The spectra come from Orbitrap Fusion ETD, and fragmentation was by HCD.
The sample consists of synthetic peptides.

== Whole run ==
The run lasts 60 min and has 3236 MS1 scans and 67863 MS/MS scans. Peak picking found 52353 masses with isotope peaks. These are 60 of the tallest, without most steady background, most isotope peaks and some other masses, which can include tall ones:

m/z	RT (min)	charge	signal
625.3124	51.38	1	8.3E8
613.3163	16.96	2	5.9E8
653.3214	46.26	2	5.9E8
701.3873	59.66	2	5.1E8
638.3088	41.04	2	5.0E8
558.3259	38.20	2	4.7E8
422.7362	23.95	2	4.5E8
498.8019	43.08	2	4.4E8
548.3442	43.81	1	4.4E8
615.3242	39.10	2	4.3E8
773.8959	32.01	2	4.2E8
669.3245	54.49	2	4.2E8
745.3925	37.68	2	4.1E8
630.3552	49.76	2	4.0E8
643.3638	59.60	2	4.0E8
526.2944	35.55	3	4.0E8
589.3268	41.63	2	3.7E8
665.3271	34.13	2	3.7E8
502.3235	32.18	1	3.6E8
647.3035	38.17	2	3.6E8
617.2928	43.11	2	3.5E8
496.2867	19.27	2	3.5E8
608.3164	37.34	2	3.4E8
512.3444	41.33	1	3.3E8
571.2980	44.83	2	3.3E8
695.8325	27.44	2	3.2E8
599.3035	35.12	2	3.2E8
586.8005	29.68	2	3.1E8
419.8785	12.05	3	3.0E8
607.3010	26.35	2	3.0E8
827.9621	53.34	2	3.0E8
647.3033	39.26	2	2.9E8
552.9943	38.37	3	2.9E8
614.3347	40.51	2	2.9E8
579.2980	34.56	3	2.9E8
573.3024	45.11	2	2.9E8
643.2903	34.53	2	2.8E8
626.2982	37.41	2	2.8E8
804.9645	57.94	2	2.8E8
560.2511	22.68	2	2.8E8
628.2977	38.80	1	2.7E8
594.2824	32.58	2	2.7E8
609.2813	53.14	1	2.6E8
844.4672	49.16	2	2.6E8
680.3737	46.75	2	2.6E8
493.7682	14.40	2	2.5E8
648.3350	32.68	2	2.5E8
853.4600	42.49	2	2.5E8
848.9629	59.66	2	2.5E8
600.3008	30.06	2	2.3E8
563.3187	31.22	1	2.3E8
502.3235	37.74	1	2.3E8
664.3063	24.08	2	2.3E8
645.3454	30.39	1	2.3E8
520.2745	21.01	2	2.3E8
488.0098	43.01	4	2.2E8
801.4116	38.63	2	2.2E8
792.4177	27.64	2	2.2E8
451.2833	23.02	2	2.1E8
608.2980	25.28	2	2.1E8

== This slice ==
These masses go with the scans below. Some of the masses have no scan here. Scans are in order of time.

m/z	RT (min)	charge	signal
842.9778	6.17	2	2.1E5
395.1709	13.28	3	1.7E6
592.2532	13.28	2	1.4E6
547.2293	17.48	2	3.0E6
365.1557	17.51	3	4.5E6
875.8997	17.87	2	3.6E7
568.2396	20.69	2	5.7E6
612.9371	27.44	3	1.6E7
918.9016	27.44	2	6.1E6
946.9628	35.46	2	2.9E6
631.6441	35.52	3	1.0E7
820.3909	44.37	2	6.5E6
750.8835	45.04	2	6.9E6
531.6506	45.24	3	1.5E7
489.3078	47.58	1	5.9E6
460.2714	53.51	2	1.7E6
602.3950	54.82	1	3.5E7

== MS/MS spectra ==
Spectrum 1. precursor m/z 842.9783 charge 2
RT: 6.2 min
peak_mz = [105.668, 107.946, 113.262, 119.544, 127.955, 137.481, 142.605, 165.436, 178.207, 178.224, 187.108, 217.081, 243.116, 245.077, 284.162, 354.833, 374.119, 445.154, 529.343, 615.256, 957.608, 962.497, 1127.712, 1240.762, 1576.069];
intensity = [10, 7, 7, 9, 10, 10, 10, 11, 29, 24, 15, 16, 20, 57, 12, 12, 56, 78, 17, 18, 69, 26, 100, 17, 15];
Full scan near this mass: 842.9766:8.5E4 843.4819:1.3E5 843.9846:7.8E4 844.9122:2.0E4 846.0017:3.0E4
Interpreted peaks:
m/z 529.343: y4
m/z 957.608: y8
m/z 1127.712: y10
m/z 245.077: b2
m/z 374.119: b3
m/z 445.154: b4
m/z 615.256: b6
m/z 217.081: a2
Likeliest peptide: DEEAIGILTTILQLR
ID confidence: almost certain

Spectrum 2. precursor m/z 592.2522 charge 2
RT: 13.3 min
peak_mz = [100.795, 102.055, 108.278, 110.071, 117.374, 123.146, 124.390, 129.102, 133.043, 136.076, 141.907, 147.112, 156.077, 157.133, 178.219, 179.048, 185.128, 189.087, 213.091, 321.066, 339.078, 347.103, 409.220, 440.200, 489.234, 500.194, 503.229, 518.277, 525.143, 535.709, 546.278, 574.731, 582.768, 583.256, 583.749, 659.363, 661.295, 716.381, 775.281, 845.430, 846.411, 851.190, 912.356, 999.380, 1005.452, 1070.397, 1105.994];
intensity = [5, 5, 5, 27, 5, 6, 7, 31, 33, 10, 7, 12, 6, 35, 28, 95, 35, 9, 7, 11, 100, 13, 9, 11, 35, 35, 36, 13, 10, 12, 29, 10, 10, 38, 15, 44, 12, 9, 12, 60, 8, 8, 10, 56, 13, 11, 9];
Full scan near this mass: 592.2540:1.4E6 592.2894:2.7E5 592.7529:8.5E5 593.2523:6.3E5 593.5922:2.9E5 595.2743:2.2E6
Interpreted peaks:
m/z 179.048: y1
m/z 339.078: y2
m/z 525.143: y4
m/z 775.281: y6
m/z 912.356: y7
m/z 999.380: y8
m/z 500.194: y8 2+
m/z 1070.397: y9
m/z 535.709: y9 2+
m/z 185.128: b2
m/z 409.220: b4
m/z 546.278: b5
m/z 659.363: b6
m/z 716.381: b7
m/z 845.430: b8
m/z 1005.452: b9
m/z 503.229: b9 2+
m/z 321.066: y2-H2O
m/z 157.133: a2
m/z 518.277: a5
m/z 583.256: precursor-H2O 2+
m/z 583.749: precursor-NH3 2+
m/z 347.103: GEC(+57.02) internal
m/z 102.055: imm(E)
m/z 110.071: imm(H)
m/z 133.043: imm(C(cam))
Likeliest peptide: LASHHIGEC(+57.02)C(+57.02)
ID confidence: almost certain

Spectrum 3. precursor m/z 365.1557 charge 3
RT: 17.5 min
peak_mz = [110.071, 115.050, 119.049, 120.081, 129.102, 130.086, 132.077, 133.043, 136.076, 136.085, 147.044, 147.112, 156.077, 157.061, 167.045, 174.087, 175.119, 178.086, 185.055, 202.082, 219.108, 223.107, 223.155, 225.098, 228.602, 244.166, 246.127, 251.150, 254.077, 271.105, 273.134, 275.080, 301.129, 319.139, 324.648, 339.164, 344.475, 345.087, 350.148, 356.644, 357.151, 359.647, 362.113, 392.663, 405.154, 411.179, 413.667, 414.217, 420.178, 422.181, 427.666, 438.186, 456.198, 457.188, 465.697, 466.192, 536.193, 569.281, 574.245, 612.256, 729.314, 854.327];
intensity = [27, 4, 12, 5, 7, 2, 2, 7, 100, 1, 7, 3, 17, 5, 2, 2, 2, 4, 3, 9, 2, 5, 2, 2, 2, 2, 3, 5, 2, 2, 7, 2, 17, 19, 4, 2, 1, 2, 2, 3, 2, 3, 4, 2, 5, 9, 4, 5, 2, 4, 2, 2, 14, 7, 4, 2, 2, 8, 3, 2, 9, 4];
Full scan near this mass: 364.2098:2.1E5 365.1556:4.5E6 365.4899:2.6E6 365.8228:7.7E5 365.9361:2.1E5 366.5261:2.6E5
Interpreted peaks:
m/z 156.077: y1
m/z 319.139: y2
m/z 456.198: y3
m/z 228.602: y3 2+
m/z 569.281: y4
m/z 729.314: y5
m/z 422.181: y6 2+
m/z 465.697: y7 2+
m/z 301.129: y2-H2O
m/z 438.186: y3-H2O
m/z 413.667: y6-NH3 2+
m/z 457.188: y7-NH3 2+
m/z 223.107: a2
m/z 174.087: SN-CO internal
m/z 202.082: SN internal
m/z 223.155: LH-CO internal
m/z 251.150: LH internal
m/z 275.080: NC(+57.02) internal
m/z 362.113: SNC(+57.02) internal
m/z 411.179: C(+57.02)LH internal
m/z 414.217: LHY internal
m/z 574.245: C(+57.02)LHY internal
m/z 110.071: imm(H)
m/z 133.043: imm(C(cam))
m/z 136.076: imm(Y)
m/z 466.192: y7 2+ M+1
Likeliest peptide: YSNC(+57.02)LHYH
ID confidence: almost certain

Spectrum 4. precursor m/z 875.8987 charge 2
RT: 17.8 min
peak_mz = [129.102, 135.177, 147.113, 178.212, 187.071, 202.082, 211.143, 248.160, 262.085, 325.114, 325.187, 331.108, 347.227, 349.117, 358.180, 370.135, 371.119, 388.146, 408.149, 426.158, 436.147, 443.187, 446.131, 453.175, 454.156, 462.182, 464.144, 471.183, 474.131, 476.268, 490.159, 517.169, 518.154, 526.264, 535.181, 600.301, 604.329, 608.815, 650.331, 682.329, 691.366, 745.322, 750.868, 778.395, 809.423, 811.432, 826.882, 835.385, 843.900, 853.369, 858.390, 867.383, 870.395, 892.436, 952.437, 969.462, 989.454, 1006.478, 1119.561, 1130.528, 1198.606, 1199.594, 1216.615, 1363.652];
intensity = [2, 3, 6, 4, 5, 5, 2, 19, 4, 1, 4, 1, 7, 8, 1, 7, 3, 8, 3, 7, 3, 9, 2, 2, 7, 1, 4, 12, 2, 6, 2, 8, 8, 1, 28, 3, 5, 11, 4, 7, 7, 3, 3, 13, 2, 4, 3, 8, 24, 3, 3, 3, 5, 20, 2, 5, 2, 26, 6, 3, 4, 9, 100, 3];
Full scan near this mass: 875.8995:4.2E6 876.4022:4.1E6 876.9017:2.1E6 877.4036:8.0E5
Interpreted peaks:
m/z 147.113: y1
m/z 248.160: y2
m/z 347.227: y3
m/z 476.268: y4
m/z 604.329: y5
m/z 691.366: y6
m/z 778.395: y7
m/z 892.436: y8
m/z 1006.478: y9
m/z 1119.561: y10
m/z 1216.615: y11
m/z 608.815: y11 2+
m/z 1363.652: y12
m/z 682.329: y12 2+
m/z 187.071: b2
m/z 388.146: b4
m/z 535.181: b5
m/z 745.322: b7
m/z 129.102: y1-H2O
m/z 989.454: y9-NH3
m/z 1198.606: y11-H2O
m/z 1199.594: y11-NH3
m/z 600.301: y11-NH3 2+
m/z 650.331: y12-CH4SO 2+
m/z 370.135: b4-H2O
m/z 371.119: b4-NH3
m/z 471.183: b5-CH4SO
m/z 517.169: b5-H2O
m/z 518.154: b5-NH3
m/z 843.900: precursor-CH4SO 2+
m/z 867.383: precursor-NH3 2+
m/z 202.082: SN internal
m/z 211.143: PL internal
m/z 262.085: NM(+15.99) internal
m/z 325.187: PLN internal
m/z 331.108: SNM(+15.99)-H2O internal
m/z 349.117: SNM(+15.99) internal
m/z 358.180: M(+15.99)PL internal
m/z 464.144: DSNM(+15.99) internal
m/z 526.264: PLNNS internal
Likeliest peptide: ADSNM(+15.99)PLNNSSQEVTK
ID confidence: almost certain

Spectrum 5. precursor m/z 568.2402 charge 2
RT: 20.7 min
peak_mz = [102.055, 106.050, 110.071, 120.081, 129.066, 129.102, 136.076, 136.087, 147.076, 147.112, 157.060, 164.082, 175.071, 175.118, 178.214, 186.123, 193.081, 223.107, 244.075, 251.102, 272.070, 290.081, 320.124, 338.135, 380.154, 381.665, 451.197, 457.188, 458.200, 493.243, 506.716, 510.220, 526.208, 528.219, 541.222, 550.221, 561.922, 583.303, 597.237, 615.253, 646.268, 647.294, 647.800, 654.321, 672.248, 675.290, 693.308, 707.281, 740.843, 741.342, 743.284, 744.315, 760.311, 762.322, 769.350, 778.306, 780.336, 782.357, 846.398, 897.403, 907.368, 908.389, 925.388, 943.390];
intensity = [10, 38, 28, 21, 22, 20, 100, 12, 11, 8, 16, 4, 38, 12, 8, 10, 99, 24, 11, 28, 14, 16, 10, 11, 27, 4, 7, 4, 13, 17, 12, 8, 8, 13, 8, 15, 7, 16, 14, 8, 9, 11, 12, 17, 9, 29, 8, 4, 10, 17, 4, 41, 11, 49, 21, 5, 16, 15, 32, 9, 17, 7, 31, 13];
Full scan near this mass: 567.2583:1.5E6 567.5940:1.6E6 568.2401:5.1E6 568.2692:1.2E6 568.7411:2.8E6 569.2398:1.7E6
Interpreted peaks:
m/z 106.050: y1
m/z 193.081: y2
m/z 846.398: y8
m/z 290.081: b2
m/z 693.308: b6
m/z 780.336: b7
m/z 943.390: b8
m/z 175.071: y2-H2O
m/z 338.135: y3-H2O
m/z 272.070: b2-H2O
m/z 457.188: b4-H2O
m/z 528.219: b5-H2O
m/z 675.290: b6-H2O
m/z 762.322: b7-H2O
m/z 381.665: b7-H2O 2+
m/z 925.388: b8-H2O
m/z 506.716: b9-H2O 2+
m/z 102.055: a1
m/z 186.123: GK internal
m/z 223.107: SY-CO internal
m/z 251.102: SY internal
m/z 120.081: imm(F)
m/z 136.076: imm(Y)
Likeliest peptide: EC(+57.02)GKAFSYSS
ID confidence: highly likely

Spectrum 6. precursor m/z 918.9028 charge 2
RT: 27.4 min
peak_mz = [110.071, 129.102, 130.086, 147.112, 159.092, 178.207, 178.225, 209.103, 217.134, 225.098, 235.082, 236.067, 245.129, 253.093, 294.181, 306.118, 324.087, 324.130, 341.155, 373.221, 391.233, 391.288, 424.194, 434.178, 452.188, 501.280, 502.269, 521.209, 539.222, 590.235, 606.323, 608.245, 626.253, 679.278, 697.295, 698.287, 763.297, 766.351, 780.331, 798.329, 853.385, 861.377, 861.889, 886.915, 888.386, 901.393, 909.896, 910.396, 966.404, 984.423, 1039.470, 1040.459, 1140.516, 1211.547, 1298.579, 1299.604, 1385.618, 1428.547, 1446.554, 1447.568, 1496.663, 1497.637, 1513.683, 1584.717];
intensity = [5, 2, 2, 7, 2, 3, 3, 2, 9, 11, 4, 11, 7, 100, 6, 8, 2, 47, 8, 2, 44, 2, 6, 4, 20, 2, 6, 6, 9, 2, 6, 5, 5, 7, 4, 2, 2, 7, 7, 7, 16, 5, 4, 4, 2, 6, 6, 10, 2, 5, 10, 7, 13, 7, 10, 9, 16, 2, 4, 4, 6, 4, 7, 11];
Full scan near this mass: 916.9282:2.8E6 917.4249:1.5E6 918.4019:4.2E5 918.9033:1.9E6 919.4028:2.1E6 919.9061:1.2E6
Interpreted peaks:
m/z 147.112: y1
m/z 294.181: y2
m/z 391.233: y3
m/z 606.323: y5
m/z 766.351: y6
m/z 853.385: y7
m/z 1039.470: y8
m/z 1140.516: y9
m/z 1211.547: y10
m/z 1298.579: y11
m/z 1385.618: y12
m/z 1513.683: y13
m/z 1584.717: y14
m/z 861.377: y15 2+
m/z 253.093: b2
m/z 324.130: b3
m/z 452.188: b4
m/z 539.222: b5
m/z 626.253: b6
m/z 697.295: b7
m/z 798.329: b8
m/z 984.423: b9
m/z 1446.554: b13
m/z 129.102: y1-H2O
m/z 130.086: y1-NH3
m/z 373.221: y3-H2O
m/z 501.280: y4-H2O
m/z 502.269: y4-NH3
m/z 1496.663: y13-NH3
m/z 235.082: b2-H2O
m/z 306.118: b3-H2O
m/z 434.178: b4-H2O
m/z 521.209: b5-H2O
m/z 608.245: b6-H2O
m/z 679.278: b7-H2O
m/z 780.331: b8-H2O
m/z 966.404: b9-H2O
m/z 1428.547: b13-H2O
m/z 763.297: b14-H2O 2+
m/z 225.098: a2
m/z 424.194: a4
m/z 909.896: precursor-H2O 2+
m/z 910.396: precursor-NH3 2+
m/z 209.103: HA internal
m/z 217.134: PF-CO internal
m/z 245.129: PF internal
m/z 110.071: imm(H)
m/z 159.092: imm(W)
m/z 698.287: b7 M+1
m/z 861.889: y15 2+ M+1
m/z 1040.459: y8 M+1
m/z 1299.604: y11 M+1
m/z 1447.568: b13 M+1
Likeliest peptide: DHAQSSATWSC(+57.02)SQPFK
ID confidence: almost certain

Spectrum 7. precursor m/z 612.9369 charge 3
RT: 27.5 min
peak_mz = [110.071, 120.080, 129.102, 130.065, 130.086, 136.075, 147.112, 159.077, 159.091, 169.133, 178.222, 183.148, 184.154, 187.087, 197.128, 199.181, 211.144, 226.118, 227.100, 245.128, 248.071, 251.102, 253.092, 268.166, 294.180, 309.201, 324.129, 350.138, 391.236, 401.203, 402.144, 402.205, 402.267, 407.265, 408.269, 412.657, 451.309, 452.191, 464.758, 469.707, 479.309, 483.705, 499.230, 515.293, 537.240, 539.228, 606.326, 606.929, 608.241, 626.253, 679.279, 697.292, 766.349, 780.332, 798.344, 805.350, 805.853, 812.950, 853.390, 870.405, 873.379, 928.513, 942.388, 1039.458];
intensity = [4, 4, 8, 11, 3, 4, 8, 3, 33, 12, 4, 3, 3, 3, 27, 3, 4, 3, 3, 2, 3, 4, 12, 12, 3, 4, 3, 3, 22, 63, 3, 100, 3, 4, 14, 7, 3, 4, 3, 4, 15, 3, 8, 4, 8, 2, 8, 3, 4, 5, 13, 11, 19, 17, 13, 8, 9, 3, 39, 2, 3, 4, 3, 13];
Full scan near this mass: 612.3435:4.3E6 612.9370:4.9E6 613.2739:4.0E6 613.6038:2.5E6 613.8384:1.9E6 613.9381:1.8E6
The same neutral mass as scan 6, at another charge and at about the same time. Shared peaks include scan 6's b8, y1, y2, y3, y5, y6, y7 and y8.
Interpreted peaks:
m/z 147.112: y1
m/z 294.180: y2
m/z 391.236: y3
m/z 606.326: y5
m/z 766.349: y6
m/z 853.390: y7
m/z 1039.458: y8
m/z 253.092: b2
m/z 324.129: b3
m/z 452.191: b4
m/z 539.228: b5
m/z 626.253: b6
m/z 697.292: b7
m/z 798.344: b8
m/z 129.102: y1-H2O
m/z 130.086: y1-NH3
m/z 608.241: b6-H2O
m/z 679.279: b7-H2O
m/z 780.332: b8-H2O
m/z 483.705: b9-H2O 2+
m/z 606.929: precursor-H2O 3+
m/z 110.071: imm(H)
m/z 120.080: imm(F)
m/z 159.091: imm(W)
Likeliest peptide: DHAQSSATWSC(+57.02)SQPFK
ID confidence: almost certain

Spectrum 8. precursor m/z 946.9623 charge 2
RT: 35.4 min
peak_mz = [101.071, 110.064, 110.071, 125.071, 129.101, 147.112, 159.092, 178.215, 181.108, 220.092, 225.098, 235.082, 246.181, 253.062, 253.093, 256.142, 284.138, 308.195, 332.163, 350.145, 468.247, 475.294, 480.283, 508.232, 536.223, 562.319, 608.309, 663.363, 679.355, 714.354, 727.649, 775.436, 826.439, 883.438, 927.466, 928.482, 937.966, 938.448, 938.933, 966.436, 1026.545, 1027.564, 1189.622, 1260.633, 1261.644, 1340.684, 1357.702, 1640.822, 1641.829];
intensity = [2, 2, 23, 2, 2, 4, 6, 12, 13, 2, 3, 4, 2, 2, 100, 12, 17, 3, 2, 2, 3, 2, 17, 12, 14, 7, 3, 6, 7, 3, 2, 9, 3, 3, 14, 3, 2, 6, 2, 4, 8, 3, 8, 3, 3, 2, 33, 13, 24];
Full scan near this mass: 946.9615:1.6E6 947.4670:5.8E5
Interpreted peaks:
m/z 147.112: y1
m/z 246.181: y2
m/z 475.294: y4
m/z 562.319: y5
m/z 663.363: y6
m/z 826.439: y7
m/z 927.466: y8
m/z 1026.545: y9
m/z 1189.622: y10
m/z 1260.633: y11
m/z 1357.702: y12
m/z 679.355: y12 2+
m/z 1640.822: y14
m/z 253.093: b2
m/z 350.145: b3
m/z 536.223: b4
m/z 966.436: b8
m/z 129.101: y1-H2O
m/z 1340.684: y12-NH3
m/z 235.082: b2-H2O
m/z 225.098: a2
m/z 508.232: a4
m/z 937.966: precursor-H2O 2+
m/z 938.448: precursor-NH3 2+
m/z 256.142: PW-CO internal
m/z 284.138: PW internal
m/z 332.163: PAY internal
m/z 714.354: PWPAYV internal
m/z 101.071: imm(Q)
m/z 110.071: imm(H)
m/z 159.092: imm(W)
m/z 928.482: y8 M+1
m/z 1027.564: y9 M+1
m/z 1261.644: y11 M+1
m/z 1641.829: y14 M+1
Likeliest peptide: HDPWPAYVTYTSQTVK
ID confidence: almost certain

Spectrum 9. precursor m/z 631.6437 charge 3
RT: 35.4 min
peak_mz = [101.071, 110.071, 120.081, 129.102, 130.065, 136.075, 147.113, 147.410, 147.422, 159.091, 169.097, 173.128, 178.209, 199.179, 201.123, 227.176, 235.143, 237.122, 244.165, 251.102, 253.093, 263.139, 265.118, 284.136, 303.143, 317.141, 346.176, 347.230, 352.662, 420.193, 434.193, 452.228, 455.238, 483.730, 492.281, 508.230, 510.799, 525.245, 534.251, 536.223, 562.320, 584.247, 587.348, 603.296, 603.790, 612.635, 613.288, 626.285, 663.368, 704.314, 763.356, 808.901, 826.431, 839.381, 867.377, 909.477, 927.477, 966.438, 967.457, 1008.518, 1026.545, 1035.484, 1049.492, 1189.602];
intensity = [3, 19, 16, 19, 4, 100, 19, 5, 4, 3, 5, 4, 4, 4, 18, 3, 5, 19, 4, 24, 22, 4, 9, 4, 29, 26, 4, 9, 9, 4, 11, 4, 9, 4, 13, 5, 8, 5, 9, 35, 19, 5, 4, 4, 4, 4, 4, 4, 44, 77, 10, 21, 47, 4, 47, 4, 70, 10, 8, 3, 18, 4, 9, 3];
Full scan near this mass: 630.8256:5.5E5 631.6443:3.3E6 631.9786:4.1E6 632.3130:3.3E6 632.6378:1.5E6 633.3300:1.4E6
Same neutral mass as scan 8, at another charge and at about the same time. Recurring here: that scan's b8, y1, y5, y6, y7, y8, y9 and y10.
Interpreted peaks:
m/z 147.113: y1
m/z 347.230: y3
m/z 562.320: y5
m/z 663.368: y6
m/z 826.431: y7
m/z 927.477: y8
m/z 1026.545: y9
m/z 1189.602: y10
m/z 253.093: b2
m/z 536.223: b4
m/z 317.141: b5 2+
m/z 704.314: b6
m/z 352.662: b6 2+
m/z 867.377: b7
m/z 434.193: b7 2+
m/z 966.438: b8
m/z 483.730: b8 2+
m/z 534.251: b9 2+
m/z 129.102: y1-H2O
m/z 909.477: y8-H2O
m/z 455.238: y8-H2O 2+
m/z 1049.492: b9-H2O
m/z 525.245: b9-H2O 2+
m/z 508.230: a4
m/z 839.381: a7
m/z 169.097: PA internal
m/z 173.128: VT-CO internal
m/z 201.123: VT internal
m/z 235.143: YV-CO internal
m/z 237.122: TY-CO internal
m/z 263.139: YV internal
m/z 265.118: TY internal
m/z 284.136: PW internal
m/z 452.228: PWPA internal
m/z 101.071: imm(Q)
m/z 110.071: imm(H)
m/z 136.075: imm(Y)
m/z 159.091: imm(W)
m/z 967.457: b8 M+1
Likeliest peptide: HDPWPAYVTYTSQTVK
ID confidence: almost certain

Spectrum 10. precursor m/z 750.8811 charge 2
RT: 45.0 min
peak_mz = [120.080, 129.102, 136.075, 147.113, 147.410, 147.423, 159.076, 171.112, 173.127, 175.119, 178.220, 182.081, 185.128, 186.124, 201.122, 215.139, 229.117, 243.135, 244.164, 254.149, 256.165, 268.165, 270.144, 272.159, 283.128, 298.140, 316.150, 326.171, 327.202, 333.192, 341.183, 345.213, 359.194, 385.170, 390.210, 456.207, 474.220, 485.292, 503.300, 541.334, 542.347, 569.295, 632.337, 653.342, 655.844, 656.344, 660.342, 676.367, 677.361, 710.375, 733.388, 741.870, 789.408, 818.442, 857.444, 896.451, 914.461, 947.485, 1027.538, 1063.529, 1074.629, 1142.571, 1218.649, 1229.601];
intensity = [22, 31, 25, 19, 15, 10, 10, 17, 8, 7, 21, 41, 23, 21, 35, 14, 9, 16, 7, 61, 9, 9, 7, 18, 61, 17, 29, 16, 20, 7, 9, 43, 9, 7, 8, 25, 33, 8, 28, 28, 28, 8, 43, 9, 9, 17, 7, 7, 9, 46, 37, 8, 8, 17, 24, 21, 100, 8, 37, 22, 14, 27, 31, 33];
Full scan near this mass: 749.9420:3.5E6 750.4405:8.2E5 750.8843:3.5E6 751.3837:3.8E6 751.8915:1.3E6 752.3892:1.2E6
Interpreted peaks:
m/z 182.081: y1
m/z 283.128: y2
m/z 653.342: y5
m/z 710.375: y6
m/z 857.444: y7
m/z 914.461: y8
m/z 1027.538: y9
m/z 1142.571: y10
m/z 1229.601: y11
m/z 159.076: b2
m/z 272.159: b3
m/z 359.194: b4
m/z 474.220: b5
m/z 1218.649: b12
m/z 660.342: b13 2+
m/z 896.451: y8-H2O
m/z 254.149: b3-H2O
m/z 341.183: b4-H2O
m/z 456.207: b5-H2O
m/z 569.295: b6-H2O
m/z 244.164: a3
m/z 741.870: precursor-H2O 2+
m/z 171.112: IG internal
m/z 173.127: SL-CO internal
m/z 186.124: GK internal
m/z 201.122: SL internal
m/z 215.139: LE-CO internal
m/z 229.117: DI internal
m/z 243.135: LE internal
m/z 298.140: LSD-H2O internal
m/z 316.150: LSD internal
m/z 333.192: FGK internal
m/z 390.210: GFGK internal
m/z 120.080: imm(F)
m/z 136.075: imm(Y)
Likeliest peptide: ASLSDIGFGKLETY
ID confidence: almost certain

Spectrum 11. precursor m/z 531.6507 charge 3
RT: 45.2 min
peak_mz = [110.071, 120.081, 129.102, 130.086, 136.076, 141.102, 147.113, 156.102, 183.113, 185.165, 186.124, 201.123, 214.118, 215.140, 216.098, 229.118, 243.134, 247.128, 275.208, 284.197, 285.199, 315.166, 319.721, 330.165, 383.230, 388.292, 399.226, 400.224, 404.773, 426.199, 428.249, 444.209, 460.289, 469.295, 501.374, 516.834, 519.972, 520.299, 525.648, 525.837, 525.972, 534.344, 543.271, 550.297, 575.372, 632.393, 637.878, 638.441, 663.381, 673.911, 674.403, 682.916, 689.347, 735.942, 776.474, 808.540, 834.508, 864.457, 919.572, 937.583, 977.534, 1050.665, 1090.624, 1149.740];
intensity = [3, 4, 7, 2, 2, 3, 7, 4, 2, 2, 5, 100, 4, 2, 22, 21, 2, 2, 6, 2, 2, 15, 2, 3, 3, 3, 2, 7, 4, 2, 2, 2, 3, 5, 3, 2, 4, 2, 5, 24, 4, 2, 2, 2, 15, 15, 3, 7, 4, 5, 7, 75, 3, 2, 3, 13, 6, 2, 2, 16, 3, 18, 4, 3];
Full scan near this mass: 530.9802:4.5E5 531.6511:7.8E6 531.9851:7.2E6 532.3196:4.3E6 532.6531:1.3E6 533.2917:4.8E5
Interpreted peaks:
m/z 147.113: y1
m/z 275.208: y2
m/z 388.292: y3
m/z 501.374: y4
m/z 638.441: y5
m/z 319.721: y5 2+
m/z 808.540: y7
m/z 404.773: y7 2+
m/z 937.583: y8
m/z 469.295: y8 2+
m/z 1050.665: y9
m/z 525.837: y9 2+
m/z 1149.740: y10
m/z 575.372: y10 2+
m/z 632.393: y11 2+
m/z 682.916: y12 2+
m/z 229.118: b2
m/z 330.165: b3
m/z 444.209: b4
m/z 543.271: b5
m/z 129.102: y1-H2O
m/z 130.086: y1-NH3
m/z 919.572: y8-H2O
m/z 460.289: y8-H2O 2+
m/z 516.834: y9-H2O 2+
m/z 673.911: y12-H2O 2+
m/z 674.403: y12-NH3 2+
m/z 426.199: b4-H2O
m/z 201.123: a2
m/z 525.648: precursor-H2O 3+
m/z 525.972: precursor-NH3 3+
m/z 186.124: NV-CO internal
m/z 214.118: NV internal
m/z 215.140: IT internal
m/z 216.098: TN internal
m/z 243.134: LE internal
m/z 315.166: TNV internal
m/z 399.226: VLEG internal
m/z 428.249: ITNV internal
m/z 110.071: imm(H)
Likeliest peptide: DITNVLEGIHLIKK
ID confidence: almost certain

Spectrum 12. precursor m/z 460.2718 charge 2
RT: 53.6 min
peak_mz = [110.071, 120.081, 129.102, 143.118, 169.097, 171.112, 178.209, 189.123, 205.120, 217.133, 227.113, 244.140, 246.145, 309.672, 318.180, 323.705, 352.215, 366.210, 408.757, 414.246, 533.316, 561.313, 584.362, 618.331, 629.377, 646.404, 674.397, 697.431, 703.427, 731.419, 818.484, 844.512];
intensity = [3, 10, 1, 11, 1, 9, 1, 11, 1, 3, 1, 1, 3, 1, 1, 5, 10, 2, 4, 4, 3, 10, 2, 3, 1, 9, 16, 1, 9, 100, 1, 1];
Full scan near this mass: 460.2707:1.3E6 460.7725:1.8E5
Interpreted peaks:
m/z 189.123: y2
m/z 246.145: y3
m/z 244.140: b2
m/z 414.246: b4
m/z 561.313: b5
m/z 674.397: b6
m/z 731.419: b7
m/z 366.210: b7 2+
m/z 171.112: y2-H2O
m/z 227.113: b2-NH3
m/z 533.316: a5
m/z 646.404: a6
m/z 703.427: a7
m/z 318.180: LGF internal
m/z 120.081: imm(F)
Likeliest peptide: SRLGFLGLG
ID confidence: almost certain

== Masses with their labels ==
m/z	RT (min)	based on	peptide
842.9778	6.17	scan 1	DEEAIGILTTILQLR
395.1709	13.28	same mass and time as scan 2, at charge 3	LASHHIGEC(+57.02)C(+57.02)
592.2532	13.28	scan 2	LASHHIGEC(+57.02)C(+57.02)
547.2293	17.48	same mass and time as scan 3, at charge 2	YSNC(+57.02)LHYH
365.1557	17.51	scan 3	YSNC(+57.02)LHYH
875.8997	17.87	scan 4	ADSNM(+15.99)PLNNSSQEVTK
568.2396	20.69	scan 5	EC(+57.02)GKAFSYSS
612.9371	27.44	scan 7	DHAQSSATWSC(+57.02)SQPFK
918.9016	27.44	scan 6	DHAQSSATWSC(+57.02)SQPFK
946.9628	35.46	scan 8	HDPWPAYVTYTSQTVK
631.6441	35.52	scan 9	HDPWPAYVTYTSQTVK
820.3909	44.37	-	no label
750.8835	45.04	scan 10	ASLSDIGFGKLETY
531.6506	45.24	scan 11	DITNVLEGIHLIKK
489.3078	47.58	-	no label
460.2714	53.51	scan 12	SRLGFLGLG
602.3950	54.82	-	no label